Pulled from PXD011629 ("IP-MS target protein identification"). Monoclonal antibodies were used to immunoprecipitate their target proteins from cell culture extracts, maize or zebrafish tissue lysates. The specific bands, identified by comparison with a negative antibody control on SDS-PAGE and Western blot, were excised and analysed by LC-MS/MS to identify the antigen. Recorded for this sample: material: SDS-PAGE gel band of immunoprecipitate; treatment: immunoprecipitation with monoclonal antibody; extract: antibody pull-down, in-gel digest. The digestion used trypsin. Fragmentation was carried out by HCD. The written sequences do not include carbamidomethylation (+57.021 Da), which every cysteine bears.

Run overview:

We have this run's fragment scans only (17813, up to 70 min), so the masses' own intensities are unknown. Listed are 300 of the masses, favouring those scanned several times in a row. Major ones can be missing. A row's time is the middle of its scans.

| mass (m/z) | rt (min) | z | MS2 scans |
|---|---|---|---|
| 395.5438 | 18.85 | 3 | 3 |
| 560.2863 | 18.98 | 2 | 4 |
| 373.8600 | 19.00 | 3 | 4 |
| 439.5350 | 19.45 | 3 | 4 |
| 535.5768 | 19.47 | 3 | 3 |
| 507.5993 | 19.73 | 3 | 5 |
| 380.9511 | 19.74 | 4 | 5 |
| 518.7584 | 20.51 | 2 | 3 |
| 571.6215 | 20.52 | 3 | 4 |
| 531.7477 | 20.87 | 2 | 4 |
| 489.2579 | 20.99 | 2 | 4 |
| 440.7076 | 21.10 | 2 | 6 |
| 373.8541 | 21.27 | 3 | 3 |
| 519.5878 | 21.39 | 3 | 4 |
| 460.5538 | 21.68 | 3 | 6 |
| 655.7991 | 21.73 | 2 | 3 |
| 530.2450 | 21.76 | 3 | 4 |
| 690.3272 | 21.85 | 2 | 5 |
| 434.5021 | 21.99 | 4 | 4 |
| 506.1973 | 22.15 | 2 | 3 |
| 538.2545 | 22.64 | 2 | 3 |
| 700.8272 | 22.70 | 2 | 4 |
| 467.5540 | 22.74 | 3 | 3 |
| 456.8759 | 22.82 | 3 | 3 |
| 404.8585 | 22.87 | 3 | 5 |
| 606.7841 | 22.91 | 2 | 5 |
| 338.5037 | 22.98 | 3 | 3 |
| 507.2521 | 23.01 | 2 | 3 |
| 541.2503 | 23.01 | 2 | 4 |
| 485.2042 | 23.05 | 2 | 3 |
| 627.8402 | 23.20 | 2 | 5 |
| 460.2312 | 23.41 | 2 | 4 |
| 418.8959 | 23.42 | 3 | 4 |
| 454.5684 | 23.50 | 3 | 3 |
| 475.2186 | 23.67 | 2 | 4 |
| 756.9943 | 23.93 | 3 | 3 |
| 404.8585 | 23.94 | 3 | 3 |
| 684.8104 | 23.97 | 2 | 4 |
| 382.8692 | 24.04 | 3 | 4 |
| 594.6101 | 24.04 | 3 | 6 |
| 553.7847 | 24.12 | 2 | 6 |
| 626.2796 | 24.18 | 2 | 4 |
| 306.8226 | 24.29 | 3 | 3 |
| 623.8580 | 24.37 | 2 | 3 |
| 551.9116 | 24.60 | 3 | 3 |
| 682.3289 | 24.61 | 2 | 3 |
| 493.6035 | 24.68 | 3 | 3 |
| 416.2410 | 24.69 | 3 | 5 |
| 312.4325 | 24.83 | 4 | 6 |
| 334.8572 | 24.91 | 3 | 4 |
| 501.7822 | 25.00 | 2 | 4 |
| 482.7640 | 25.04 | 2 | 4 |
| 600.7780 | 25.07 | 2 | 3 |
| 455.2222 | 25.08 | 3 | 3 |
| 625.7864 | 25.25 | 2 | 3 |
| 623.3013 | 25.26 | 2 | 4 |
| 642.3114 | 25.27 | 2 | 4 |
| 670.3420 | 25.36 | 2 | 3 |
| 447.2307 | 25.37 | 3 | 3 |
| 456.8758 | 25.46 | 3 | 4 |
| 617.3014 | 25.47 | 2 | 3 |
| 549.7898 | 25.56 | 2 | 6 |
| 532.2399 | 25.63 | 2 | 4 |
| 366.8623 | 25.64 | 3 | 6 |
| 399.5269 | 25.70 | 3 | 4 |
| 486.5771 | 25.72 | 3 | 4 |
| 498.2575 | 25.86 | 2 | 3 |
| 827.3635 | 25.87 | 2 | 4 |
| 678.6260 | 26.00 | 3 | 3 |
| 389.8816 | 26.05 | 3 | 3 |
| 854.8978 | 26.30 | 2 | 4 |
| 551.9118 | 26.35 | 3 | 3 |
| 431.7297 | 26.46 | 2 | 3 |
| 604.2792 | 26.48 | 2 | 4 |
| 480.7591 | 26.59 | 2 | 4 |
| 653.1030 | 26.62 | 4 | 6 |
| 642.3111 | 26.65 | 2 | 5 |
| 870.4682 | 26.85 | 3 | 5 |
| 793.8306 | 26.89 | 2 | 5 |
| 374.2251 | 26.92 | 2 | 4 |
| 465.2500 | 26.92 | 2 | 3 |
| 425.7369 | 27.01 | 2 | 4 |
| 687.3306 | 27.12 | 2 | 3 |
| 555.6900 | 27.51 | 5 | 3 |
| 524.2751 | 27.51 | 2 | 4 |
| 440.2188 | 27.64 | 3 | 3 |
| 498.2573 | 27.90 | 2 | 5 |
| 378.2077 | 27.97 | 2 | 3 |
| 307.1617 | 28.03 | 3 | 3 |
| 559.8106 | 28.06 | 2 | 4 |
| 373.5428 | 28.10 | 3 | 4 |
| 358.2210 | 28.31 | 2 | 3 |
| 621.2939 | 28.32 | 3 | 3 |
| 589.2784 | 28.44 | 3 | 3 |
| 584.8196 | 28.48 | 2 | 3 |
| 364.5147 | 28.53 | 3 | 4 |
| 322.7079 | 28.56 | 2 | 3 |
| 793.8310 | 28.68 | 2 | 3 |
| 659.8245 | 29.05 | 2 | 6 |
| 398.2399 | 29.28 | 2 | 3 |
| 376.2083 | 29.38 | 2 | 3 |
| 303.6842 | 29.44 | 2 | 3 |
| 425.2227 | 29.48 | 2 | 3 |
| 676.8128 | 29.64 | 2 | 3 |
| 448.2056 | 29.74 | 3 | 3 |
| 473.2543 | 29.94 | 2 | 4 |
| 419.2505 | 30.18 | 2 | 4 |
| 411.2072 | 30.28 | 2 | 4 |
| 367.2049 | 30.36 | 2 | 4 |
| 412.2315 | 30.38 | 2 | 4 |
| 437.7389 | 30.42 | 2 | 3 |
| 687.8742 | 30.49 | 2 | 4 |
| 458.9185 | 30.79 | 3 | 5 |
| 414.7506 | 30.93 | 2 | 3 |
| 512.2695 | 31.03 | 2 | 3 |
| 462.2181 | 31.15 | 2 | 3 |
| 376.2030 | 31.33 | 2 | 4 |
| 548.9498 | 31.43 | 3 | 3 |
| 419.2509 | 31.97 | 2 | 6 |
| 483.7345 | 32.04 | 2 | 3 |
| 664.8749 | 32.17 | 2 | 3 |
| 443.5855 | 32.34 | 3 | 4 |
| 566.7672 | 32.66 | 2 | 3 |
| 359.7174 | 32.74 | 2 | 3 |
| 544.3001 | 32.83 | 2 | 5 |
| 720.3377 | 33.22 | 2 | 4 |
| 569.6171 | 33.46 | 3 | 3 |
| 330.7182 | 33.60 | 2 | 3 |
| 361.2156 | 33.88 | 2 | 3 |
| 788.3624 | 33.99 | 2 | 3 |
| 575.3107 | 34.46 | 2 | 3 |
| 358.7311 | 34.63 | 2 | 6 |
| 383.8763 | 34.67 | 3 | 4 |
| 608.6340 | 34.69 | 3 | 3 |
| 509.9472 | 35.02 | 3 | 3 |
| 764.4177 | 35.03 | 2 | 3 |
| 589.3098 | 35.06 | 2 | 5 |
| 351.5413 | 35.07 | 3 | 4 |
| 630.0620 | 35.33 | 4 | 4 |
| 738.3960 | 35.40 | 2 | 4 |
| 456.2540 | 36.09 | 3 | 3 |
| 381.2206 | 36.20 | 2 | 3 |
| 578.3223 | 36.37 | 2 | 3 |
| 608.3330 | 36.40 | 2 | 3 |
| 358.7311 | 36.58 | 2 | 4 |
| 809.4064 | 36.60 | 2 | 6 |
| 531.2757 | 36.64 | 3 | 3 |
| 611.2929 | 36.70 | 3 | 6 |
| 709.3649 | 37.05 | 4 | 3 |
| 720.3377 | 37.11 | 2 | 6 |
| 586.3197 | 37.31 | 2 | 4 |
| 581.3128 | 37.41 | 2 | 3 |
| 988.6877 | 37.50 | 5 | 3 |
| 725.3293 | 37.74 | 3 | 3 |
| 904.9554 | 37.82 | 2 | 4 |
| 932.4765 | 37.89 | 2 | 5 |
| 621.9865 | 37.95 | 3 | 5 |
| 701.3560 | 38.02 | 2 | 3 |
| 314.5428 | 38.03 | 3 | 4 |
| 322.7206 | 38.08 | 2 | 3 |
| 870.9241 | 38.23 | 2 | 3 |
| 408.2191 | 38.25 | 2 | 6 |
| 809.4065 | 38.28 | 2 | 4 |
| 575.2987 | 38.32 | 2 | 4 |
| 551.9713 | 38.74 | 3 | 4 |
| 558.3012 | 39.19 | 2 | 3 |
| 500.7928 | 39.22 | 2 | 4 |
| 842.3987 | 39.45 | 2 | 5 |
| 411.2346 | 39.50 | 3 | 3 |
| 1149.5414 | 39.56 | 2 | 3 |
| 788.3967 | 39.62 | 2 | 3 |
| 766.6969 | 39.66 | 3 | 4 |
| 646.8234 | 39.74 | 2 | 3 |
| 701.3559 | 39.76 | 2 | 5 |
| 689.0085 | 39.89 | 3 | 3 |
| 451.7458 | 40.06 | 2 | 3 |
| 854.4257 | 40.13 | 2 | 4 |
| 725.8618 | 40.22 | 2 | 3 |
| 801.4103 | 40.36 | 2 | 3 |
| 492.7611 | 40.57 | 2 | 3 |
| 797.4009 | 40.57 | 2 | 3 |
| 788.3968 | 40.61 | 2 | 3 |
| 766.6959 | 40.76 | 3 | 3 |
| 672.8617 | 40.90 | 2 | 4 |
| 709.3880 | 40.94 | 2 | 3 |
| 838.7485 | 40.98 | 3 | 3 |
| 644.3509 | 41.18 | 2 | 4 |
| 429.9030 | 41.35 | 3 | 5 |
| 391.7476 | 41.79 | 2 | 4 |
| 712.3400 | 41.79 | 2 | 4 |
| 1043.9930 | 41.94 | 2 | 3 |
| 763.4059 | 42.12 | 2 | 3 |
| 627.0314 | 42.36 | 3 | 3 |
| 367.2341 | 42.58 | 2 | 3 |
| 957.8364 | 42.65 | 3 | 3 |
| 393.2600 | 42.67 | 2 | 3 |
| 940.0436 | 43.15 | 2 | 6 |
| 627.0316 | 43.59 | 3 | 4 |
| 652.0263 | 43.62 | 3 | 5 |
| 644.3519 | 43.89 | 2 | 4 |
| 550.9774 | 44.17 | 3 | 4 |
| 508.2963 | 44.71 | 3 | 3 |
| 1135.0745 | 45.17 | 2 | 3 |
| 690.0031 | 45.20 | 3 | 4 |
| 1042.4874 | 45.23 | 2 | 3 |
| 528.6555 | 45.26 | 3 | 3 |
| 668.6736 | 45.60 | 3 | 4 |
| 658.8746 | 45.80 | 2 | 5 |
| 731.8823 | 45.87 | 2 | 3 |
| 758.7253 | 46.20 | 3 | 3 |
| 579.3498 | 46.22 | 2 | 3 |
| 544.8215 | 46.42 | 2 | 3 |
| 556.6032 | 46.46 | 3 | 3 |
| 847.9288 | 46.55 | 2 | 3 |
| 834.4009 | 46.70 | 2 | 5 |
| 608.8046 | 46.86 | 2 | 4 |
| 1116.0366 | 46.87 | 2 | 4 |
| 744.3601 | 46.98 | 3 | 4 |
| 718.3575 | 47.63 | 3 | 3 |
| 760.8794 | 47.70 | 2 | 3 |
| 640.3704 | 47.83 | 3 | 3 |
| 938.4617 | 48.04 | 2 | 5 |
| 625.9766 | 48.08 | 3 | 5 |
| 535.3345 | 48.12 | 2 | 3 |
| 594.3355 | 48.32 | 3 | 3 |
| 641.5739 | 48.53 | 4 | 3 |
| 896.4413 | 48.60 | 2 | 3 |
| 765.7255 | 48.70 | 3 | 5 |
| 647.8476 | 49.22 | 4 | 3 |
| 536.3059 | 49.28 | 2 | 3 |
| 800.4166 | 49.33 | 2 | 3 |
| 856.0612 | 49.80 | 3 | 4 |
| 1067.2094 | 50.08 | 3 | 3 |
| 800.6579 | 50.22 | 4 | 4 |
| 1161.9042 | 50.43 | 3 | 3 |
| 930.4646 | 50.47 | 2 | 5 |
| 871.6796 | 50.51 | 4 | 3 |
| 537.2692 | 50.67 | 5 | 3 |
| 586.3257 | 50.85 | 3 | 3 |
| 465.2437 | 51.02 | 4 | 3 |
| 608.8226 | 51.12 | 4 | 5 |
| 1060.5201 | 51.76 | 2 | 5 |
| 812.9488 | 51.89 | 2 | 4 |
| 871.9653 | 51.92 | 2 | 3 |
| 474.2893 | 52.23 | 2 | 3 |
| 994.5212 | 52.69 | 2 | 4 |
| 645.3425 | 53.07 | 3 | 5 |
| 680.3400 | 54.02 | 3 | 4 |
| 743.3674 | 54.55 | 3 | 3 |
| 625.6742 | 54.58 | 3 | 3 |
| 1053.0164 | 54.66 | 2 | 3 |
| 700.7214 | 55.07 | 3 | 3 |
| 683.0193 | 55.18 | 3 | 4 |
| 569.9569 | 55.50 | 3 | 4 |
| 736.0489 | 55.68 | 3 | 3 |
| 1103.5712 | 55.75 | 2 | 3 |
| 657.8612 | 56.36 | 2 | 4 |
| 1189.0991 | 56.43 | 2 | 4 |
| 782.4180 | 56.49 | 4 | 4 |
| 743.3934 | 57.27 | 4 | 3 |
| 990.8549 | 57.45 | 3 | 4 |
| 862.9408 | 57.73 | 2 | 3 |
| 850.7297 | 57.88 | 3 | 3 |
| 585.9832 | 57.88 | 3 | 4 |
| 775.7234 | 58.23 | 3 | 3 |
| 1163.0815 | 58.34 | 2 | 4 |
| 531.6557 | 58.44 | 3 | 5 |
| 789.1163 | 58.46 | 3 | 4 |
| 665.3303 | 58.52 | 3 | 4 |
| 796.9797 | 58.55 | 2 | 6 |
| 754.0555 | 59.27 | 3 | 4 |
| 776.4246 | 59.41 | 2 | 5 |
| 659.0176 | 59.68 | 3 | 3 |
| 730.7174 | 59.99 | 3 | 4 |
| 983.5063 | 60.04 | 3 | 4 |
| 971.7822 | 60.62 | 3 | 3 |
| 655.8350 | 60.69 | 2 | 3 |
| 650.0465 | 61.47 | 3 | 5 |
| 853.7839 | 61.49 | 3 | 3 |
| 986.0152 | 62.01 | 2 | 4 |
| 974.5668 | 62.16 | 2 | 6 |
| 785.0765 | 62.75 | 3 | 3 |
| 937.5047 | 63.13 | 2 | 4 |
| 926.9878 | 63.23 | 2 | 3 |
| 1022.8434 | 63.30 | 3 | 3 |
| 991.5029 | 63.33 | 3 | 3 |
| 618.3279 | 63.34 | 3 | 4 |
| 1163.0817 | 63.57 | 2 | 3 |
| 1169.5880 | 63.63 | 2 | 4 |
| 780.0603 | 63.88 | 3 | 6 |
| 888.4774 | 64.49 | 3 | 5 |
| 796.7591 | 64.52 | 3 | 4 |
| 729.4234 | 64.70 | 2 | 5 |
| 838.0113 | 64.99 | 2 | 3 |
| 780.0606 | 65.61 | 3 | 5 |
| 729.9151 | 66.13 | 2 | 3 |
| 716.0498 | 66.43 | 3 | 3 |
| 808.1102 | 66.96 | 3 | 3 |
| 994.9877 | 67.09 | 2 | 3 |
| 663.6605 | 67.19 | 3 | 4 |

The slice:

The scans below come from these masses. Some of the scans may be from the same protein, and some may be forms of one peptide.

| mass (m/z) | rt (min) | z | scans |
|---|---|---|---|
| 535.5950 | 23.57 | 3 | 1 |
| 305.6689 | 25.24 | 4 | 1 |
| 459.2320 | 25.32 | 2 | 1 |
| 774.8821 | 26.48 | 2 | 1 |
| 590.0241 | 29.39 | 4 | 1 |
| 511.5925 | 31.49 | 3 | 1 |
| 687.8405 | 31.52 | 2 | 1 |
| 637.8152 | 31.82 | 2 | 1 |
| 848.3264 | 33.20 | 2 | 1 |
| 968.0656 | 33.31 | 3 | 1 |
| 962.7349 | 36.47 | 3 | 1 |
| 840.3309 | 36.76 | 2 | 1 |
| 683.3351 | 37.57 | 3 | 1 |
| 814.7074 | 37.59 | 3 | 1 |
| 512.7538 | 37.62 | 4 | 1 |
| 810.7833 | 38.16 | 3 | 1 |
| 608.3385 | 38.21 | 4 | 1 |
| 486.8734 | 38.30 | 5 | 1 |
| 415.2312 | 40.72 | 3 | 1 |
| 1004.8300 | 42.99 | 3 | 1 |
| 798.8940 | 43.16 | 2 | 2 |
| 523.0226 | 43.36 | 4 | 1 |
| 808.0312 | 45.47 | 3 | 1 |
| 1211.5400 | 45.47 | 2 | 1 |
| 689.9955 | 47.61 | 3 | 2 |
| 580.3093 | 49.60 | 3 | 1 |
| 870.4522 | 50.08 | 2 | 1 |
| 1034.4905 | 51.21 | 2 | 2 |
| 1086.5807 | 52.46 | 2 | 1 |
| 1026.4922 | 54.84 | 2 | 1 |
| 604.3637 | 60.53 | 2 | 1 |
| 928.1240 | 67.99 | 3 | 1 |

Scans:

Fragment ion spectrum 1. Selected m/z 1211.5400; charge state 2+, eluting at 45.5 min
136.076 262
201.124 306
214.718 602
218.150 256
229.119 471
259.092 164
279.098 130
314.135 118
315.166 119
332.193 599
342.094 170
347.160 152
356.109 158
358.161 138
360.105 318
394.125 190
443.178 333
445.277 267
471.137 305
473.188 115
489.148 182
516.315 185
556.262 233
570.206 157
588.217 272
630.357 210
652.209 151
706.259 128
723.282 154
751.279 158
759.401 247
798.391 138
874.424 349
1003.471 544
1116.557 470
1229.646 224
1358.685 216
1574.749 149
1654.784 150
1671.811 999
Suggested sequence: VEEDDYPSEELLEDENAINAK
Chance of being right: 99%
From: Transport and Golgi organization protein 1 homolog (MIA3, Q5JRA6, Homo sapiens)
Interpreted peaks: 218.150: y2; 332.193: y3; 445.277: y4; 516.315: y5; 630.357: y6; 759.401: y7; 874.424: y8; 1003.471: y9; 1116.557: y10; 1229.646: y11; 1358.685: y12; 1574.749: y14; 1671.811: y15; 229.119: b2; 358.161: b3; 473.188: b4; 588.217: b5; 751.279: b6; 315.166: y3-NH3; 1654.784: y15-NH3; 570.206: b5-H2O; 201.124: a2; 723.282: a6; 259.092: int. EE; 279.098: int. DY; 314.135: int. PSE; 342.094: int. EDD-H2O; 360.105: int. EDD; 394.125: int. DDY; 443.178: int. PSEE; 489.148: int. EEDD; 556.262: int. PSEEL; 136.076: Imm-Y

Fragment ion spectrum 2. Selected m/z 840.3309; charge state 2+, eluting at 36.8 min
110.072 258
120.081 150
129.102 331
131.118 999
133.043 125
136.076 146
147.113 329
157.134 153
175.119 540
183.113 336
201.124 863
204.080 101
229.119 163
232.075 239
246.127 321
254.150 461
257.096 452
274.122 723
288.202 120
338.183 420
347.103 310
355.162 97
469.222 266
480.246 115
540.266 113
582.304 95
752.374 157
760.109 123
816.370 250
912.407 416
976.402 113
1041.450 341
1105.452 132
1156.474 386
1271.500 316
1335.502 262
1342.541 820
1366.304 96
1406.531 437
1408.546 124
Suggested sequence: LCADDECSM(+15.99)LMYR
Chance of being right: 99%
From: Transport and Golgi organization protein 1 homolog (MIA3, Q5JRA6, Homo sapiens)
Interpreted peaks: 175.119: y1; 338.183: y2; 469.222: y3; 582.304: y4; 816.370: y6; 976.402: y7; 1105.452: y8; 1335.502: y10; 1406.531: y11; 274.122: b2; 752.374: y6-CH4SO; 912.407: y7-CH4SO; 1041.450: y8-CH4SO; 1156.474: y9-CH4SO; 1271.500: y10-CH4SO; 1342.541: y11-CH4SO; 246.127: a2; 347.103: int. CAD; 133.043: Imm-C(cam); 136.076: Imm-Y

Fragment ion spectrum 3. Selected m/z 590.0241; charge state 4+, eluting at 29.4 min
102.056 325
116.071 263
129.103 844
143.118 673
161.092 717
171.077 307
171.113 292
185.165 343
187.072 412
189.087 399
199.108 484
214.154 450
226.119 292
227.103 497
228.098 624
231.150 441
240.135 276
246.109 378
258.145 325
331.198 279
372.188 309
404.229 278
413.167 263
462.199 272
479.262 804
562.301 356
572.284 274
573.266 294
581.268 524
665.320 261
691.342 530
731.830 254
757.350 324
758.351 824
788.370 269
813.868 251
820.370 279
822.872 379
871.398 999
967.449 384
Suggested sequence: TSGLAGEPEGELSKEDHENTEK
Chance of being right: 90%
From: Transport and Golgi organization protein 1 homolog (MIA3, Q5JRA6, Homo sapiens)
Interpreted peaks: 757.350: y6; 665.320: y11++; 758.351: y13++; 822.872: y14++; 871.398: y15++; 581.268: y15+++; 189.087: b2; 246.109: b3; 129.103: y1-H2O; 258.145: y2-H2O; 813.868: y14-H2O++; 171.077: b2-H2O; 228.098: b3-H2O; 161.092: a2; 413.167: int. GEPE; 102.056: Imm-E

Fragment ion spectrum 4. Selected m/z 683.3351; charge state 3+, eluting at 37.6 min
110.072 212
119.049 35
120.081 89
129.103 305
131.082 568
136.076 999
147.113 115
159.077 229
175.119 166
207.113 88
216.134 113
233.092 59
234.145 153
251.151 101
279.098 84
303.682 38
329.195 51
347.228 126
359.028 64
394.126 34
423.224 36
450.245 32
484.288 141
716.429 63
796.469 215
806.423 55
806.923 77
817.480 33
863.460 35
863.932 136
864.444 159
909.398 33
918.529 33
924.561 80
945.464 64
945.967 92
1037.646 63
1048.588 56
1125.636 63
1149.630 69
Suggested sequence: SAYDDTENDLKGAAIHISK
Chance of being right: 99%
From: Transport and Golgi organization protein 1 homolog (MIA3, Q5JRA6, Homo sapiens)
Interpreted peaks: 147.113: y1; 234.145: y2; 347.228: y3; 484.288: y4; 796.469: y8; 924.561: y9; 1037.646: y10; 806.423: y15++; 863.932: y16++; 945.464: y17++; 159.077: b2; 129.103: y1-H2O; 216.134: y2-H2O; 131.082: a2; 251.151: int. IH; 279.098: int. YD; 394.126: int. YDD; 110.072: Imm-H; 136.076: Imm-Y; 806.923: y15++ M+1; 945.967: y17++ M+1

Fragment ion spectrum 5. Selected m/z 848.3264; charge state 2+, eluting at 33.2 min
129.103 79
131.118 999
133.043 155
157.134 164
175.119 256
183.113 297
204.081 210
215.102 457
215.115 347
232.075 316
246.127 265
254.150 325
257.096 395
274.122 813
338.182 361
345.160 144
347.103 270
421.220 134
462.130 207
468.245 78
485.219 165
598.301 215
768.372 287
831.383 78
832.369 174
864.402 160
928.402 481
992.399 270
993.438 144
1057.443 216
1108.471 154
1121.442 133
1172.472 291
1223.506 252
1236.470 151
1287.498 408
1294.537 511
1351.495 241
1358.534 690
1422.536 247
Compared with scan 2, this peptide measures about 15.99 Da heavier. Shared peaks include scan 2's b2, y1 and y2. Shifted by that mass: that scan's y3 to 485.219, y4 to 598.301, y6 to 832.369, y7 to 992.399, y8 to 1121.442.
Suggested sequence: LCADDECSM(+15.99)LM(+15.99)YR
Chance of being right: 99%
From: Transport and Golgi organization protein 1 homolog (MIA3, Q5JRA6, Homo sapiens)
Interpreted peaks: 175.119: y1; 338.182: y2; 485.219: y3; 598.301: y4; 832.369: y6; 992.399: y7; 1121.442: y8; 1236.470: y9; 1351.495: y10; 1422.536: y11; 274.122: b2; 345.160: b3; 421.220: y3-CH4SO; 768.372: y6-CH4SO; 928.402: y7-CH4SO; 1057.443: y8-CH4SO; 1172.472: y9-CH4SO; 1287.498: y10-CH4SO; 1358.534: y11-CH4SO; 246.127: a2; 347.103: int. CAD; 462.130: int. CADD; 133.043: Imm-C(cam)

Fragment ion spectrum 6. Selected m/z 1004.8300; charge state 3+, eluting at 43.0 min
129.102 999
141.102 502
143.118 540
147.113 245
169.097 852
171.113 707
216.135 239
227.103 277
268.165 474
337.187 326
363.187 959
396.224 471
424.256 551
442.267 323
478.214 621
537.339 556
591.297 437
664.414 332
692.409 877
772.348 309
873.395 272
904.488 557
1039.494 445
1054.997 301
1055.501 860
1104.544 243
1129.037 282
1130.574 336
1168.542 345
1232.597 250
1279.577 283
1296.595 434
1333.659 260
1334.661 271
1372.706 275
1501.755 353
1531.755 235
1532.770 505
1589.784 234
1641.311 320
Suggested sequence: AVLGTIHPDPEIEESKQETSM(+15.99)ILDSEK
Chance of being right: 99%
From: Transport and Golgi organization protein 1 homolog (MIA3, Q5JRA6, Homo sapiens)
Interpreted peaks: 147.113: y1; 363.187: y3; 478.214: y4; 591.297: y5; 1039.494: y9; 1168.542: y10; 1296.595: y11; 1054.997: y18++; 171.113: b2; 442.267: b5; 692.409: b7; 904.488: b9; 1130.574: b11; 1372.706: b13; 1501.755: b14; 129.102: y1-H2O; 1104.544: y10-CH4SO; 1232.597: y11-CH4SO; 1279.577: y11-NH3; 424.256: b5-H2O; 537.339: b6-H2O; 143.118: a2; 664.414: a7; 216.135: int. SK; 227.103: int. PE

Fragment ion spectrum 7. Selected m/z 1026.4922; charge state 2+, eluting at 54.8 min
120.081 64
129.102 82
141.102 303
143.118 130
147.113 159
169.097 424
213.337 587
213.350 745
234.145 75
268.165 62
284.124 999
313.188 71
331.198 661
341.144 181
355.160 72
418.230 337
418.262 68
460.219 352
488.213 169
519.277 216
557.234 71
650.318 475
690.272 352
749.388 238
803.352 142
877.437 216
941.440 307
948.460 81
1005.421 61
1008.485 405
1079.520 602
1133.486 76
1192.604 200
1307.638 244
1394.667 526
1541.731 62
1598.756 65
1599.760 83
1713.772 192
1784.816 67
Suggested sequence: VAPADGFSDLAMQVMTSPSK
Chance of being right: 99%
From: Golgi apparatus protein 1 (GLG1, Q92896, Homo sapiens)
Interpreted peaks: 147.113: y1; 234.145: y2; 331.198: y3; 418.230: y4; 519.277: y5; 650.318: y6; 749.388: y7; 877.437: y8; 1008.485: y9; 1079.520: y10; 1192.604: y11; 1307.638: y12; 1394.667: y13; 1541.731: y14; 1598.756: y15; 1713.772: y16; 1784.816: y17; 941.440: y18++; 268.165: b3; 129.102: y1-H2O; 313.188: y3-H2O; 143.118: a2; 141.102: int. AP-CO; 169.097: int. AP; 284.124: int. PAD; 341.144: int. PADG; 355.160: int. APAD; 460.219: int. QVMT; 488.213: int. PADGF; 120.081: Imm-F; 1599.760: y15 M+1

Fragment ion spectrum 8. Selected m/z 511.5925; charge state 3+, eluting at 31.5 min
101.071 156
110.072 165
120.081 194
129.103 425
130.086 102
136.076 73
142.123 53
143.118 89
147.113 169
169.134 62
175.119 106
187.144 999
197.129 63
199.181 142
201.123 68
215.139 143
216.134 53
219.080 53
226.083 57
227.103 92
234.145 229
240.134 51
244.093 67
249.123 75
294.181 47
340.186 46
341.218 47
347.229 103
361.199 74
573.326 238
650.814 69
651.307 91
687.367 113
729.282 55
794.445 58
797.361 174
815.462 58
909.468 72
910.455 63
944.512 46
Suggested sequence: TLQDMEKNPELSK
Chance of being right: 99%
From: Transport and Golgi organization protein 1 homolog (MIA3, Q5JRA6, Homo sapiens)
Interpreted peaks: 147.113: y1; 234.145: y2; 347.229: y3; 573.326: y5; 687.367: y6; 815.462: y7; 944.512: y8; 215.139: b2; 129.103: y1-H2O; 130.086: y1-NH3; 216.134: y2-H2O; 650.814: y11-H2O++; 651.307: y11-NH3++; 197.129: b2-H2O; 187.144: a2; 201.123: int. LS; 227.103: int. PE; 244.093: int. QD; 340.186: int. PEL; 101.071: Imm-Q

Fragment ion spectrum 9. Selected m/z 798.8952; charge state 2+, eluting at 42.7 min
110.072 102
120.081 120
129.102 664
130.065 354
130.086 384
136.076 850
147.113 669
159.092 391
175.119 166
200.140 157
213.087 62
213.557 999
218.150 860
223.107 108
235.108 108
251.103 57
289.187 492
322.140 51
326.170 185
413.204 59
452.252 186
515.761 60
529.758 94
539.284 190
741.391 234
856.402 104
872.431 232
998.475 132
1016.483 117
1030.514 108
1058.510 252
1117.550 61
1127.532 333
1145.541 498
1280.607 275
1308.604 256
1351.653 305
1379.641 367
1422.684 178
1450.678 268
Suggested sequence: LNDRIEMWSYAAK
Chance of being right: 65%
Also possible: LQDRIDMWSYAAK 30%
More than one peptide fits the precursor and some of the fragments.
From: Golgi apparatus protein 1 (GLG1, Q92896, Homo sapiens), if the peptide is right
Interpreted peaks for the first candidate: 147.113: y1; 218.150: y2; 289.187: y3; 452.252: y4; 539.284: y5; 856.402: y7; 741.391: b6; 872.431: b7; 1058.510: b8; 529.758: b8++; 1145.541: b9; 1308.604: b10; 1379.641: b11; 1450.678: b12; 129.102: y1-H2O; 130.086: y1-NH3; 1351.653: y11-H2O; 1127.532: b9-H2O; 200.140: a2; 1030.514: a8; 1117.550: a9; 1280.607: a10; 1422.684: a12; 223.107: int. SY-CO; 235.108: int. YA; 251.103: int. SY; 322.140: int. SYA; 136.076: Imm-Y; 159.092: Imm-W

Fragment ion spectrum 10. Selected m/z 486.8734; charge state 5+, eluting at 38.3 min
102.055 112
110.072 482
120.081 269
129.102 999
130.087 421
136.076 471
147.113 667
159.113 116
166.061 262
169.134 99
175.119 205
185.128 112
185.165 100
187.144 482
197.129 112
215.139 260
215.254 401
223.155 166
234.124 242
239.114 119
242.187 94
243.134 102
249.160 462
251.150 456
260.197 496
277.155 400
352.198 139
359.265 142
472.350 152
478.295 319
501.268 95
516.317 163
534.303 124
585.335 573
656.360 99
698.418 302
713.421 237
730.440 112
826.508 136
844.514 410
Suggested sequence: LHTLSVEHQREELKEELVLK
Chance of being right: 90%
From: Transport and Golgi organization protein 1 homolog (MIA3, Q5JRA6, Homo sapiens)
Interpreted peaks: 147.113: y1; 260.197: y2; 359.265: y3; 472.350: y4; 730.440: y6; 251.150: b2; 352.198: b3; 129.102: y1-H2O; 130.087: y1-NH3; 242.187: y2-H2O; 534.303: b5-H2O; 223.155: a2; 102.055: Imm-E; 110.072: Imm-H

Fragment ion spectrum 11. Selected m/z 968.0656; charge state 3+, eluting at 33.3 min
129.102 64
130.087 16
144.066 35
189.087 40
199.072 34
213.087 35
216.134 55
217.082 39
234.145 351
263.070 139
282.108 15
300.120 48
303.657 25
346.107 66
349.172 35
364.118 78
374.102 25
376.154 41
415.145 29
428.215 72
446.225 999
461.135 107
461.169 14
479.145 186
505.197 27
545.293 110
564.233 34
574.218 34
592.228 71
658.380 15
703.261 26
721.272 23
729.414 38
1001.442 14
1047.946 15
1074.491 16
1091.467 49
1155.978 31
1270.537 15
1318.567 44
Suggested sequence: DTM(+15.99)DLESSSSEEEKEDDDDALVPDSK
Chance of being right: 99%
From: Transport and Golgi organization protein 1 homolog (MIA3, Q5JRA6, Homo sapiens)
Interpreted peaks: 234.145: y2; 349.172: y3; 446.225: y4; 545.293: y5; 658.380: y6; 729.414: y7; 1074.491: y10; 1318.567: y12; 1047.946: y19++; 1091.467: y20++; 1155.978: y21++; 217.082: b2; 364.118: b3; 479.145: b4; 592.228: b5; 721.272: b6; 129.102: y1-H2O; 130.087: y1-NH3; 216.134: y2-H2O; 428.215: y4-H2O; 199.072: b2-H2O; 300.120: b3-CH4SO; 346.107: b3-H2O; 415.145: b4-CH4SO; 461.135: b4-H2O; 574.218: b5-H2O; 703.261: b6-H2O; 189.087: a2; 564.233: a5; 213.087: int. PD; 263.070: int. M(+15.99)D; 376.154: int. M(+15.99)DL; 505.197: int. M(+15.99)DLE

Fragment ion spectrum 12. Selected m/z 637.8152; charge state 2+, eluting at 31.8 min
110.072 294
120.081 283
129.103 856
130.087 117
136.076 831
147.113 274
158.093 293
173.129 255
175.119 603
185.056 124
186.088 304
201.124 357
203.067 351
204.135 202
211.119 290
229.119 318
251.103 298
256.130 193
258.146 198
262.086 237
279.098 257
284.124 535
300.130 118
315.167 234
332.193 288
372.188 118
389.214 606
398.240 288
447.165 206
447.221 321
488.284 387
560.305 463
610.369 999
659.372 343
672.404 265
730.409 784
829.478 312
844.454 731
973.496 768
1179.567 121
Suggested sequence: DSVEGDALVNGAK
Chance of being right: 99%
From: Transport and Golgi organization protein 1 homolog (MIA3, Q5JRA6, Homo sapiens)
Interpreted peaks: 147.113: y1; 389.214: y4; 488.284: y5; 672.404: y7; 844.454: y9; 973.496: y10; 203.067: b2; 129.103: y1-H2O; 130.087: y1-NH3; 201.124: y2-NH3; 258.146: y3-NH3; 372.188: y4-NH3; 185.056: b2-H2O; 284.124: b3-H2O; 398.240: int. ALVN

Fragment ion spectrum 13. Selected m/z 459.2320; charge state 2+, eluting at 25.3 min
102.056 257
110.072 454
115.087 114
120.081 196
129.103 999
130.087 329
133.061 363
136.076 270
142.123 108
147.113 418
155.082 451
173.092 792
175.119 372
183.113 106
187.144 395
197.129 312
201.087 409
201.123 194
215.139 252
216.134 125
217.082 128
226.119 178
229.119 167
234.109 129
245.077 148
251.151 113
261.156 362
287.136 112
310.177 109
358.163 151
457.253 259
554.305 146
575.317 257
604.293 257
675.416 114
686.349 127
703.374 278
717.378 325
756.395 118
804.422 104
Suggested sequence: AELDEVNK
Chance of being right: 75%
From: Lamin-B2 (LMNB2, Q03252, Homo sapiens), if the peptide is right
Interpreted peaks: 147.113: y1; 261.156: y2; 604.293: y5; 717.378: y6; 201.087: b2; 129.103: y1-H2O; 130.087: y1-NH3; 173.092: a2; 358.163: int. ELD; 102.056: Imm-E

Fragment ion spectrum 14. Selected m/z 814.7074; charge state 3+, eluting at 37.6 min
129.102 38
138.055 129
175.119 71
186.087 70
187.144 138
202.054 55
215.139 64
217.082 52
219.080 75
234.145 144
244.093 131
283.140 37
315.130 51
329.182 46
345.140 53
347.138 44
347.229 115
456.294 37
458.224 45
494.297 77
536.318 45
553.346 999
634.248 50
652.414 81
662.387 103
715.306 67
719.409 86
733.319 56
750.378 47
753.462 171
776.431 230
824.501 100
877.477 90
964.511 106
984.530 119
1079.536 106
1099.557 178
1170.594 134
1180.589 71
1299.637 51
Suggested sequence: AM(+15.99)QGTEVGQTDQTDSTGGPAFLSK
Chance of being right: 99%
From: Transport and Golgi organization protein 1 homolog (MIA3, Q5JRA6, Homo sapiens)
Interpreted peaks: 234.145: y2; 347.229: y3; 494.297: y4; 662.387: y6; 719.409: y7; 776.431: y8; 877.477: y9; 964.511: y10; 1079.536: y11; 1180.589: y12; 219.080: b2; 347.138: b3; 634.248: b6; 733.319: b7; 129.102: y1-H2O; 283.140: b3-CH4SO; 715.306: b7-H2O; 345.140: int. QTD
Probably co-isolated: TLNEADCATVPPAIR, charge 2, m/z 814.41; its peaks: 175.119: y1; 215.139: b2; 329.182: b3; 456.294: y4; 458.224: b4; 553.346: y5; 652.414: y6; 753.462: y7; 824.501: y8; 984.530: y9; 1099.557: y10; 1170.594: y11; 1299.637: y12

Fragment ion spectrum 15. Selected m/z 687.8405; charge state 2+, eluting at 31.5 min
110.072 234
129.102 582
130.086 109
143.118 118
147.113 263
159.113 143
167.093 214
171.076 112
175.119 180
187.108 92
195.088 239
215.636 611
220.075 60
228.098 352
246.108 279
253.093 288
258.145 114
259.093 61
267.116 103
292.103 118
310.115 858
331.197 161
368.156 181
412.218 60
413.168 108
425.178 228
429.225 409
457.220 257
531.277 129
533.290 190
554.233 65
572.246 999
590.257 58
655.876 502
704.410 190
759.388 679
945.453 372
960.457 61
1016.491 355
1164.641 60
Suggested sequence: TSGLAGEPEGELSK
Chance of being right: 90%
From: Transport and Golgi organization protein 1 homolog (MIA3, Q5JRA6, Homo sapiens)
Interpreted peaks: 147.113: y1; 533.290: y5; 759.388: y7; 945.453: y9; 1016.491: y10; 246.108: b3; 129.102: y1-H2O; 130.086: y1-NH3; 171.076: b2-H2O; 228.098: b3-H2O; 412.218: b5-H2O; 258.145: int. SGL; 413.168: int. GEPE

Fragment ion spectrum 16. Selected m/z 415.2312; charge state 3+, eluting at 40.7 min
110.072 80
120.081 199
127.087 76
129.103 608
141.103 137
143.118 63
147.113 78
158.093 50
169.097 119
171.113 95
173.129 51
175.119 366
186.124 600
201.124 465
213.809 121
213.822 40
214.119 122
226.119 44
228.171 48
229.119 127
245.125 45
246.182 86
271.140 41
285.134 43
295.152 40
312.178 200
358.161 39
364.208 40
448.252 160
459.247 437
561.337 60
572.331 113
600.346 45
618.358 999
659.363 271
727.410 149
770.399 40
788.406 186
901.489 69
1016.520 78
Suggested sequence: VKDLESLFHR
Chance of being right: 98%
From: Lamin-B2 (LMNB2, Q03252, Homo sapiens)
Interpreted peaks: 175.119: y1; 312.178: y2; 459.247: y3; 572.331: y4; 659.363: y5; 788.406: y6; 901.489: y7; 1016.520: y8; 228.171: b2; 158.093: y1-NH3; 295.152: y2-NH3; 770.399: y6-H2O; 358.161: int. DLE; 110.072: Imm-H; 120.081: Imm-F

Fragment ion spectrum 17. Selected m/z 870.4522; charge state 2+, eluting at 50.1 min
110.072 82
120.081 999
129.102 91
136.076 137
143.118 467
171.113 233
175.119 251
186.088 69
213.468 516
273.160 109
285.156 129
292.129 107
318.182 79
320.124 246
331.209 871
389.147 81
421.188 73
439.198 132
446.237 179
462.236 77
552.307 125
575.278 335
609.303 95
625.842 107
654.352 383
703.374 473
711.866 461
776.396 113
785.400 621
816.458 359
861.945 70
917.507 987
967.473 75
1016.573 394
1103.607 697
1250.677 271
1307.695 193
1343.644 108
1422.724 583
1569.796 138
Suggested sequence: GIFN(+0.98)GFSVTLKEDGVR
Chance of being right: 99%
From: Solute carrier family 25 member 3 (SLC25A3, Q00325, Homo sapiens)
Interpreted peaks: 175.119: y1; 331.209: y3; 446.237: y4; 575.278: y5; 703.374: y6; 816.458: y7; 917.507: y8; 1016.573: y9; 1103.607: y10; 552.307: y10++; 1250.677: y11; 625.842: y11++; 1307.695: y12; 654.352: y12++; 1422.724: y13; 711.866: y13++; 1569.796: y14; 785.400: y14++; 171.113: b2; 318.182: b3; 776.396: y14-H2O++; 143.118: a2; 861.945: prec-NH3++; 292.129: int. GFS; 320.124: int. FN(+0.98)G; 120.081: Imm-F

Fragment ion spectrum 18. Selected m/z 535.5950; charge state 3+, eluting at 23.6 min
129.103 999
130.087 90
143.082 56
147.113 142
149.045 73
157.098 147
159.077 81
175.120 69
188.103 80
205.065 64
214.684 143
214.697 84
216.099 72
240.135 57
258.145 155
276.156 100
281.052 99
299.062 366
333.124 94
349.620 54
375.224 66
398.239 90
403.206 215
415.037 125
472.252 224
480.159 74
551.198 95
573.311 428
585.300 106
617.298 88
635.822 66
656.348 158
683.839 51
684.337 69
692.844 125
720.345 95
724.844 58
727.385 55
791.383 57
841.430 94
Suggested sequence: GVNTGGREPNTM(+15.99)VEK
Chance of being right: 90%
From: Transport and Golgi organization protein 1 homolog (MIA3, Q5JRA6, Homo sapiens)
Interpreted peaks: 147.113: y1; 276.156: y2; 375.224: y3; 617.298: y11++; 724.844: y13++; 157.098: b2; 130.087: y1-NH3; 258.145: y2-H2O; 585.300: y11-CH4SO++; 692.844: y13-CH4SO++; 129.103: a2; 216.099: int. TGG

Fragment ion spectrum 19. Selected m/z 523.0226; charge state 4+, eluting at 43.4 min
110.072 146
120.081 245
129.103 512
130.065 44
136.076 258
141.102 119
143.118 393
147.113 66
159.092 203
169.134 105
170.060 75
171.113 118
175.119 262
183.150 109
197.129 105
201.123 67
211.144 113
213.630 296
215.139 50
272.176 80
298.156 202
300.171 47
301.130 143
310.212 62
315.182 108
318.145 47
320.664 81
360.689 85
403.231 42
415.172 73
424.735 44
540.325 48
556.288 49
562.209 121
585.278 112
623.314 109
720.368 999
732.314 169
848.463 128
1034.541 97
Suggested sequence: AVYHNM(+15.99)PLIWKPGYLDR
Chance of being right: 99%
From: Small ribosomal subunit protein mS27 (MRPS27, Q92552, Homo sapiens)
Interpreted peaks: 175.119: y1; 403.231: y3; 623.314: y5; 720.368: y6; 360.689: y6++; 848.463: y7; 424.735: y7++; 1034.541: y8; 171.113: b2; 585.278: b5; 732.314: b6; 143.118: a2; 183.150: int. PL-CO; 211.144: int. PL; 272.176: int. IW-CO; 300.171: int. IW; 301.130: int. YH; 315.182: int. WK; 318.145: int. PGY; 415.172: int. YHN; 562.209: int. YHNM(+15.99); 110.072: Imm-H; 136.076: Imm-Y; 159.092: Imm-W

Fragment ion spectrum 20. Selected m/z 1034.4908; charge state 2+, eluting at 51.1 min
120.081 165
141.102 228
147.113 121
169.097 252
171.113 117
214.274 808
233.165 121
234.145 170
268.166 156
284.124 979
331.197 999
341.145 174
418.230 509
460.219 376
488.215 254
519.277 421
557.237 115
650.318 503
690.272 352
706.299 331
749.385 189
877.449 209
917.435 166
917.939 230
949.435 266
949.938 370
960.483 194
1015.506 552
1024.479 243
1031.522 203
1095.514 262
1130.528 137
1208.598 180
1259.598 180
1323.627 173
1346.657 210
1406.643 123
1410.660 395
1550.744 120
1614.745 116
Against scan 7, the neutral mass is about 16.00 Da heavier. The peaks in common include scan 7's y1, y2, y3, y4, y5, y6, y7 and y8. Shifted by that mass: scan 7's y9 to 1024.479, y10 to 1095.514, y11 to 1208.598, y12 to 1323.627, y13 to 1410.660.
Suggested sequence: VAPADGFSDLAM(+15.99)QVMTSPSK
Chance of being right: 99%
From: Golgi apparatus protein 1 (GLG1, Q92896, Homo sapiens)
Interpreted peaks: 147.113: y1; 234.145: y2; 331.197: y3; 418.230: y4; 519.277: y5; 650.318: y6; 749.385: y7; 877.449: y8; 1024.479: y9; 1095.514: y10; 1208.598: y11; 1323.627: y12; 1410.660: y13; 1614.745: y15; 949.435: y18++; 171.113: b2; 268.166: b3; 960.483: y9-CH4SO; 1031.522: y10-CH4SO; 1346.657: y13-CH4SO; 1550.744: y15-CH4SO; 917.435: y18-CH4SO++; 141.102: int. AP-CO; 169.097: int. AP; 284.124: int. PAD; 341.145: int. PADG; 460.219: int. LAM(+15.99)Q; 488.215: int. PADGF; 120.081: Imm-F; 917.939: y18-CH4SO++ M+1; 949.938: y18++ M+1

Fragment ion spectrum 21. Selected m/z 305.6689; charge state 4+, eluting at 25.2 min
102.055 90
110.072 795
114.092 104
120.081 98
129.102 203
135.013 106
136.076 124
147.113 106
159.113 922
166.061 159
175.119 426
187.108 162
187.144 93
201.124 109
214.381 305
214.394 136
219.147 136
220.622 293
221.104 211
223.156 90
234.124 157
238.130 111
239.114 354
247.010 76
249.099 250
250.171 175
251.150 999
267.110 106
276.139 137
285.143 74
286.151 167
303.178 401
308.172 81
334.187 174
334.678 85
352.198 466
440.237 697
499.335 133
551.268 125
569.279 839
Suggested sequence: LHTLSVEHQR
Chance of being right: 99%
From: Transport and Golgi organization protein 1 homolog (MIA3, Q5JRA6, Homo sapiens)
Interpreted peaks: 175.119: y1; 303.178: y2; 440.237: y3; 220.622: y3++; 569.279: y4; 285.143: y4++; 334.678: y5++; 251.150: b2; 352.198: b3; 286.151: y2-NH3; 551.268: y4-H2O; 276.139: y4-H2O++; 334.187: b3-H2O; 223.156: a2; 159.113: int. SV-CO; 187.108: int. SV; 201.124: int. LS; 221.104: int. HT-H2O; 239.114: int. HT; 249.099: int. EH-H2O; 267.110: int. EH; 102.055: Imm-E; 110.072: Imm-H

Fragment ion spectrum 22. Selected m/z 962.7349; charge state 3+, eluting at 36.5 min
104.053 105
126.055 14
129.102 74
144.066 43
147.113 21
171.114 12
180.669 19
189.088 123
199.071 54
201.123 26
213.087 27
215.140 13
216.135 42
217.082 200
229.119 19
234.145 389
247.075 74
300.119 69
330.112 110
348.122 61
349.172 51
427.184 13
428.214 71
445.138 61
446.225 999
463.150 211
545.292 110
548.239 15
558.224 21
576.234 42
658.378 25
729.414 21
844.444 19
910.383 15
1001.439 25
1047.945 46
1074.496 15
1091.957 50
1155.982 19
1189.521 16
Compared with scan 11, the neutral mass is about 15.99 Da lighter. Recurring here: that scan's y3, y4, y5, y6, y7, y10, y19++ and y21++. Moved by the same mass: scan 11's b3 to 348.122, b4 to 463.150, b5 to 576.234.
Suggested sequence: DTMDLESSSSEEEKEDDDDALVPDSK
Chance of being right: 99%
From: Transport and Golgi organization protein 1 homolog (MIA3, Q5JRA6, Homo sapiens)
Interpreted peaks: 147.113: y1; 234.145: y2; 349.172: y3; 446.225: y4; 545.292: y5; 658.378: y6; 729.414: y7; 844.444: y8; 1074.496: y10; 1189.521: y11; 1047.945: y19++; 1155.982: y21++; 217.082: b2; 348.122: b3; 463.150: b4; 576.234: b5; 129.102: y1-H2O; 216.135: y2-H2O; 428.214: y4-H2O; 199.071: b2-H2O; 330.112: b3-H2O; 445.138: b4-H2O; 558.224: b5-H2O; 189.088: a2; 548.239: a5; 201.123: int. DL-CO; 213.087: int. PD; 229.119: int. DL; 247.075: int. MD; 300.119: int. PDS; 104.053: Imm-M

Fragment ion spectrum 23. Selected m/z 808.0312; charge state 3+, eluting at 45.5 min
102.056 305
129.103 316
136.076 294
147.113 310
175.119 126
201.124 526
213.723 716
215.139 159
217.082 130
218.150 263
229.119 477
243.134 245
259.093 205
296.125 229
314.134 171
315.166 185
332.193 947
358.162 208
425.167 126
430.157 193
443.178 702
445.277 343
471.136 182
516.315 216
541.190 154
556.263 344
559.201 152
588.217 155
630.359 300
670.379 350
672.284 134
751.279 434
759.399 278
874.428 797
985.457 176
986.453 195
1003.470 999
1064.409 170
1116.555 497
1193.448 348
The same neutral mass as scan 1, at another charge and at about the same time. The peaks in common include scan 1's y3, y4, y5, y6, y7, y8, y9 and y10.
Suggested sequence: VEEDDYPSEELLEDENAINAK
Chance of being right: 99%
From: Transport and Golgi organization protein 1 homolog (MIA3, Q5JRA6, Homo sapiens)
Interpreted peaks: 147.113: y1; 218.150: y2; 332.193: y3; 445.277: y4; 516.315: y5; 630.359: y6; 759.399: y7; 874.428: y8; 1003.470: y9; 1116.555: y10; 229.119: b2; 358.162: b3; 588.217: b5; 751.279: b6; 1064.409: b9; 1193.448: b10; 129.103: y1-H2O; 315.166: y3-NH3; 985.457: y9-H2O; 986.453: y9-NH3; 201.124: a2; 215.139: int. EL-CO; 217.082: int. SE; 243.134: int. EL; 259.093: int. EE; 296.125: int. PSE-H2O; 314.134: int. PSE; 430.157: int. DENA; 443.178: int. PSEE; 556.263: int. PSEEL; 102.056: Imm-E; 136.076: Imm-Y

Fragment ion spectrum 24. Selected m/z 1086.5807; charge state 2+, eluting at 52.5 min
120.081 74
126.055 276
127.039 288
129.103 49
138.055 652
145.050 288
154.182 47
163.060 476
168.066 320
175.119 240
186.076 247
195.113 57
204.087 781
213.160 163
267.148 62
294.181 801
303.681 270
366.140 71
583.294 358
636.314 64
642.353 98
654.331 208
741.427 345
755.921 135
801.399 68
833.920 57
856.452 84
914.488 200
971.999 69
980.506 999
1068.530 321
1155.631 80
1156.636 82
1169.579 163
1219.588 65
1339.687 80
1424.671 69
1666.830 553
Suggested sequence: VLPPVPTEGLTPDDVPALADR
Chance of being right: 90%
From: 1-acyl-sn-glycerol-3-phosphate acyltransferase alpha (AGPAT1, Q99943, Homo sapiens)
Interpreted peaks: 175.119: y1; 642.353: y6; 741.427: y7; 856.452: y8; 1068.530: y10; 1169.579: y11; 1339.687: y13; 1666.830: y16; 833.920: y16++; 980.506: y19++; 213.160: b2; 971.999: y19-NH3++; 294.181: int. PPV

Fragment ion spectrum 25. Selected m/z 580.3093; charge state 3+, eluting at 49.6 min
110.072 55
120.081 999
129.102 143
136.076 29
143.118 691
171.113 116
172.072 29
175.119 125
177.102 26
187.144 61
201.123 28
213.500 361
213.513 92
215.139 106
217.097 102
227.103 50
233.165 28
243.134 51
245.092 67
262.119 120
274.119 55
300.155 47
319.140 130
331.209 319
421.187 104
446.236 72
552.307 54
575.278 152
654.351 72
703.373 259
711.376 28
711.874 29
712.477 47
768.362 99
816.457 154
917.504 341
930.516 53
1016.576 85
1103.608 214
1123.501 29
Against scan 17, the neutral mass is about 0.98 Da lighter. Recurring here: scan 17's y5, y6, y7, y8, y9, y10, y10++ and y12++. Shifted by that mass, divided by the ion's charge: scan 17's y13++ to 711.376.
Suggested sequence: GIFNGFSVTLKEDGVR
Chance of being right: 99%
From: Solute carrier family 25 member 3 (SLC25A3, Q00325, Homo sapiens)
Interpreted peaks: 175.119: y1; 331.209: y3; 446.236: y4; 575.278: y5; 703.373: y6; 816.457: y7; 917.504: y8; 1016.576: y9; 1103.608: y10; 552.307: y10++; 654.351: y12++; 711.376: y13++; 171.113: b2; 143.118: a2; 172.072: int. NG; 187.144: int. TL-CO; 201.123: int. VT; 215.139: int. TL; 262.119: int. FN; 319.140: int. FNG; 120.081: Imm-F; 711.874: y13++ M+1

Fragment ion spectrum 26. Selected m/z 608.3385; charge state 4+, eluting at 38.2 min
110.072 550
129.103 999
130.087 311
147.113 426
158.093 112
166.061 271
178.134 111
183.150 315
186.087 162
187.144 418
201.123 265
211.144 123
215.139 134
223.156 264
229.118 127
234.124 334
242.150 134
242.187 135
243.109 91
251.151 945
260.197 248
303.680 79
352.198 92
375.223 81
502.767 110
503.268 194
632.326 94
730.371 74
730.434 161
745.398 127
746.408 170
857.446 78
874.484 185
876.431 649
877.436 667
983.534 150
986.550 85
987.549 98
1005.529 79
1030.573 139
The same neutral mass as scan 10, in a different charge state and at about the same time. Recurring here: scan 10's b2, b3, y1, y2 and y6.
Suggested sequence: LHTLSVEHQREELKEELVLK
Chance of being right: 90%
From: Transport and Golgi organization protein 1 homolog (MIA3, Q5JRA6, Homo sapiens)
Interpreted peaks: 147.113: y1; 260.197: y2; 730.434: y6; 983.534: y16++; 251.151: b2; 352.198: b3; 730.371: b12++; 129.103: y1-H2O; 130.087: y1-NH3; 242.187: y2-H2O; 223.156: a2; 110.072: Imm-H

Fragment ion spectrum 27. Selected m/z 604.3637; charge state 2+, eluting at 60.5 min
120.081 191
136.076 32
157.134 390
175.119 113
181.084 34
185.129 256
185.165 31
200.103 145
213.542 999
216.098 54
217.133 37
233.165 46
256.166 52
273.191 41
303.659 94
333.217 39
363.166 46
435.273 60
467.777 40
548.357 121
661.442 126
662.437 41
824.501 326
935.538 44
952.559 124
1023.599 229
Suggested sequence: ALAQYLLFLR
Chance of being right: 99%
From: Peroxisomal membrane protein 2 (PXMP2, Q9NR77, Homo sapiens)
Interpreted peaks: 175.119: y1; 435.273: y3; 548.357: y4; 661.442: y5; 824.501: y6; 952.559: y7; 1023.599: y8; 185.129: b2; 256.166: b3; 935.538: y7-NH3; 157.134: a2; 200.103: int. AQ; 363.166: int. AQY; 120.081: Imm-F; 136.076: Imm-Y

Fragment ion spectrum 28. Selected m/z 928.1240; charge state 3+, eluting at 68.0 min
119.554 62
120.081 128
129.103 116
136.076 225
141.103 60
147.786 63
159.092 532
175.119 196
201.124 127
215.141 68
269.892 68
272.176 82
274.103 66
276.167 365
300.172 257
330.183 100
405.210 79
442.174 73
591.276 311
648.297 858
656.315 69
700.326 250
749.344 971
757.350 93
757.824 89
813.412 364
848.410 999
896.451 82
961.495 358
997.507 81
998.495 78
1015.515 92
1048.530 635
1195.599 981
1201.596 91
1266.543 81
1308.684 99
Suggested sequence: NDDKNILTTWGDTIFSIVTGGEETR
Chance of being right: 99%
From: Transport and Golgi organization protein 1 homolog (MIA3, Q5JRA6, Homo sapiens)
Interpreted peaks: 175.119: y1; 276.167: y2; 405.210: y3; 591.276: y5; 648.297: y6; 749.344: y7; 848.410: y8; 961.495: y9; 1048.530: y10; 1195.599: y11; 1308.684: y12; 700.326: b6; 813.412: b7; 1015.515: b9; 1201.596: b10; 896.451: b8-H2O; 997.507: b9-H2O; 201.124: int. SI; 215.141: int. LT; 274.103: int. GDT; 120.081: Imm-F; 159.092: Imm-W

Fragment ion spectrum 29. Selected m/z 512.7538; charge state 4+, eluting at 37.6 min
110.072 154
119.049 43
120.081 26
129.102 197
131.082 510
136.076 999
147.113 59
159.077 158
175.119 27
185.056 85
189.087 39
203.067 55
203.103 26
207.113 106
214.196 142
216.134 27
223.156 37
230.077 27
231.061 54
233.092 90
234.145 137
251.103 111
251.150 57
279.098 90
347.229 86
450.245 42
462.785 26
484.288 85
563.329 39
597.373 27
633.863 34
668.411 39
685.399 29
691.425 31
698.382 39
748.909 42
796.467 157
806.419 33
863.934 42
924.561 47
The same neutral mass as scan 4, in a different charge state and at about the same time. Shared peaks include that scan's y1, y2, y3, y4, y8, y9, y15++ and y16++.
Suggested sequence: SAYDDTENDLKGAAIHISK
Chance of being right: 99%
From: Transport and Golgi organization protein 1 homolog (MIA3, Q5JRA6, Homo sapiens)
Interpreted peaks: 147.113: y1; 234.145: y2; 347.229: y3; 484.288: y4; 597.373: y5; 668.411: y6; 796.467: y8; 924.561: y9; 462.785: y9++; 633.863: y12++; 698.382: y13++; 748.909: y14++; 806.419: y15++; 863.934: y16++; 159.077: b2; 129.102: y1-H2O; 216.134: y2-H2O; 131.082: a2; 203.067: int. DD-CO; 223.156: int. IH-CO; 230.077: int. ND; 231.061: int. DD; 251.103: int. YD-CO; 251.150: int. IH; 279.098: int. YD; 110.072: Imm-H; 136.076: Imm-Y

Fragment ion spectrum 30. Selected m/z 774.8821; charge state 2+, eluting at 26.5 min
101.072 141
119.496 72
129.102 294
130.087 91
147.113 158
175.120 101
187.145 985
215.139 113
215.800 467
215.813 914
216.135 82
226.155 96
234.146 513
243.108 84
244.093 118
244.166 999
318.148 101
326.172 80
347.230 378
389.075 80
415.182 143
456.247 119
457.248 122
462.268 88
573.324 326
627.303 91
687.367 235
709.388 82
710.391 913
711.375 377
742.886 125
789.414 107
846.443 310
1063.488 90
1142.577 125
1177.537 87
Against scan 8, the neutral mass is about 15.99 Da heavier. Shared peaks include that scan's b2, y1, y2, y3, y5 and y6.
Suggested sequence: TLQDM(+15.99)EKNPELSK
Chance of being right: 99%
From: Transport and Golgi organization protein 1 homolog (MIA3, Q5JRA6, Homo sapiens)
Interpreted peaks: 147.113: y1; 234.146: y2; 347.230: y3; 573.324: y5; 687.367: y6; 215.139: b2; 129.102: y1-H2O; 130.087: y1-NH3; 216.135: y2-H2O; 1142.577: y10-CH4SO; 326.172: b3-NH3; 187.145: a2; 742.886: prec-CH4SO++; 101.072: Imm-Q

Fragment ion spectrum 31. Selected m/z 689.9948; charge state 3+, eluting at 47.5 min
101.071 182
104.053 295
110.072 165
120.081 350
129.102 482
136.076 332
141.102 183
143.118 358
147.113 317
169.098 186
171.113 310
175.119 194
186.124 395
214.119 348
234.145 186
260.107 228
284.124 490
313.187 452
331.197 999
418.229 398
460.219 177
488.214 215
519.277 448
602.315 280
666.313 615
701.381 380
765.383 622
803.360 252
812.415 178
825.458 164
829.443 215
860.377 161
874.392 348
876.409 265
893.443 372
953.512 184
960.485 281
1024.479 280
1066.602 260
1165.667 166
Same neutral mass as scan 20, in a different charge state, but 4 min earlier. A modification may sit on another residue here, which would move the fragments between the two sites. Recurring here: that scan's b2, y1, y2, y3, y4, y5 and y9.
Suggested sequence: VAPADGFSDLAMQVM(+15.99)TSPSK
Chance of being right: 99%
From: Golgi apparatus protein 1 (GLG1, Q92896, Homo sapiens)
Interpreted peaks: 147.113: y1; 234.145: y2; 331.197: y3; 418.229: y4; 519.277: y5; 666.313: y6; 765.383: y7; 893.443: y8; 1024.479: y9; 171.113: b2; 860.377: b9; 129.102: y1-H2O; 313.187: y3-H2O; 602.315: y6-CH4SO; 701.381: y7-CH4SO; 829.443: y8-CH4SO; 876.409: y8-NH3; 960.485: y9-CH4SO; 143.118: a2; 141.102: int. AP-CO; 169.098: int. AP; 260.107: int. MQ; 284.124: int. PAD; 488.214: int. PADGF; 101.071: Imm-Q; 104.053: Imm-M; 120.081: Imm-F

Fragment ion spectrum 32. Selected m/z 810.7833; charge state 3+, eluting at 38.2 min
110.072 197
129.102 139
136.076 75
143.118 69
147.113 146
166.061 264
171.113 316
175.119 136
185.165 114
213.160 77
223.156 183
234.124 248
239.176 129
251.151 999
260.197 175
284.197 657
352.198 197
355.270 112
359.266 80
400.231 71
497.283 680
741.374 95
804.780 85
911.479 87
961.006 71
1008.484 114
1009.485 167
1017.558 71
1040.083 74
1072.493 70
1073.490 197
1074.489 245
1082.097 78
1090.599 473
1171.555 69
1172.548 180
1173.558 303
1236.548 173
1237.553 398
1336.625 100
Same neutral mass as scan 10, in a different charge state and at about the same time. The peaks in common include scan 10's b2, b3, y1, y2 and y3.
Suggested sequence: LHTLSVEHQREELKEELVLK
Chance of being right: 90%
From: Transport and Golgi organization protein 1 homolog (MIA3, Q5JRA6, Homo sapiens)
Interpreted peaks: 147.113: y1; 260.197: y2; 359.266: y3; 1040.083: y17++; 1090.599: y18++; 251.151: b2; 352.198: b3; 129.102: y1-H2O; 1082.097: y18-NH3++; 223.156: a2; 804.780: prec-H2O+++; 110.072: Imm-H

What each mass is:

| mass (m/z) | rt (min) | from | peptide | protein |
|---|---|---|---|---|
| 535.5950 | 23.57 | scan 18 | GVNTGGREPNTM(+15.99)VEK | MIA3 |
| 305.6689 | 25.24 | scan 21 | LHTLSVEHQR | MIA3 |
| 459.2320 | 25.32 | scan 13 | AELDEVNK (uncertain) | LMNB2, if the peptide is right |
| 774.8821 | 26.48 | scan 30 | TLQDM(+15.99)EKNPELSK | MIA3 |
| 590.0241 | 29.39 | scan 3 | TSGLAGEPEGELSKEDHENTEK | MIA3 |
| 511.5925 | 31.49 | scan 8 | TLQDMEKNPELSK | MIA3 |
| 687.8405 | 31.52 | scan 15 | TSGLAGEPEGELSK | MIA3 |
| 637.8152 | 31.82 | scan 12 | DSVEGDALVNGAK | MIA3 |
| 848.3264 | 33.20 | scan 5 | LCADDECSM(+15.99)LM(+15.99)YR | MIA3 |
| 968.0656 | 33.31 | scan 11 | DTM(+15.99)DLESSSSEEEKEDDDDALVPDSK | MIA3 |
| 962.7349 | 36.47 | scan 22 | DTMDLESSSSEEEKEDDDDALVPDSK | MIA3 |
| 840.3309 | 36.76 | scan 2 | LCADDECSM(+15.99)LMYR | MIA3 |
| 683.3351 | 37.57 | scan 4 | SAYDDTENDLKGAAIHISK | MIA3 |
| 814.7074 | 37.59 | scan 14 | AM(+15.99)QGTEVGQTDQTDSTGGPAFLSK | MIA3 |
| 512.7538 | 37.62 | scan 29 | SAYDDTENDLKGAAIHISK | MIA3 |
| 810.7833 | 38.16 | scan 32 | LHTLSVEHQREELKEELVLK | MIA3 |
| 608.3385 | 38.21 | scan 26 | LHTLSVEHQREELKEELVLK | MIA3 |
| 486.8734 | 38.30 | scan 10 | LHTLSVEHQREELKEELVLK | MIA3 |
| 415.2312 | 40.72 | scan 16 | VKDLESLFHR | LMNB2 |
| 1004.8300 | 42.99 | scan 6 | AVLGTIHPDPEIEESKQETSM(+15.99)ILDSEK | MIA3 |
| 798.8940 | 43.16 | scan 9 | LNDRIEMWSYAAK (uncertain) | GLG1, if the peptide is right |
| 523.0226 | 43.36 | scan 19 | AVYHNM(+15.99)PLIWKPGYLDR | MRPS27 |
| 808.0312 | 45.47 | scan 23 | VEEDDYPSEELLEDENAINAK | MIA3 |
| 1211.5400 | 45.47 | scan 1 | VEEDDYPSEELLEDENAINAK | MIA3 |
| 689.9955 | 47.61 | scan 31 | VAPADGFSDLAMQVM(+15.99)TSPSK | GLG1 |
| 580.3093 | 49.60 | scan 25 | GIFNGFSVTLKEDGVR | SLC25A3 |
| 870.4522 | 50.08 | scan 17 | GIFN(+0.98)GFSVTLKEDGVR | SLC25A3 |
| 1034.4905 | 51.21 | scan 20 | VAPADGFSDLAM(+15.99)QVMTSPSK | GLG1 |
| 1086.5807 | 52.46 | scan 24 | VLPPVPTEGLTPDDVPALADR | AGPAT1 |
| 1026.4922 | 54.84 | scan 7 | VAPADGFSDLAMQVMTSPSK | GLG1 |
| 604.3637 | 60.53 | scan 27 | ALAQYLLFLR | PXMP2 |
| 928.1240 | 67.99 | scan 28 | NDDKNILTTWGDTIFSIVTGGEETR | MIA3 |

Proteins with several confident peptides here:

- Scans 1, 2, 3, 4, 5, 6, 8, 10, 11, 12, 14, 15, 18, 21, 22, 23, 26, 28, 29, 30 and 32: 14 peptides of Transport and Golgi organization protein 1 homolog (MIA3, Q5JRA6, Homo sapiens). These scans cover residues 37-49, 161-173, 374-424, 519-537, 593-625, 696-740, 764-790, 798-812 and 864-885 of its 1907 residues.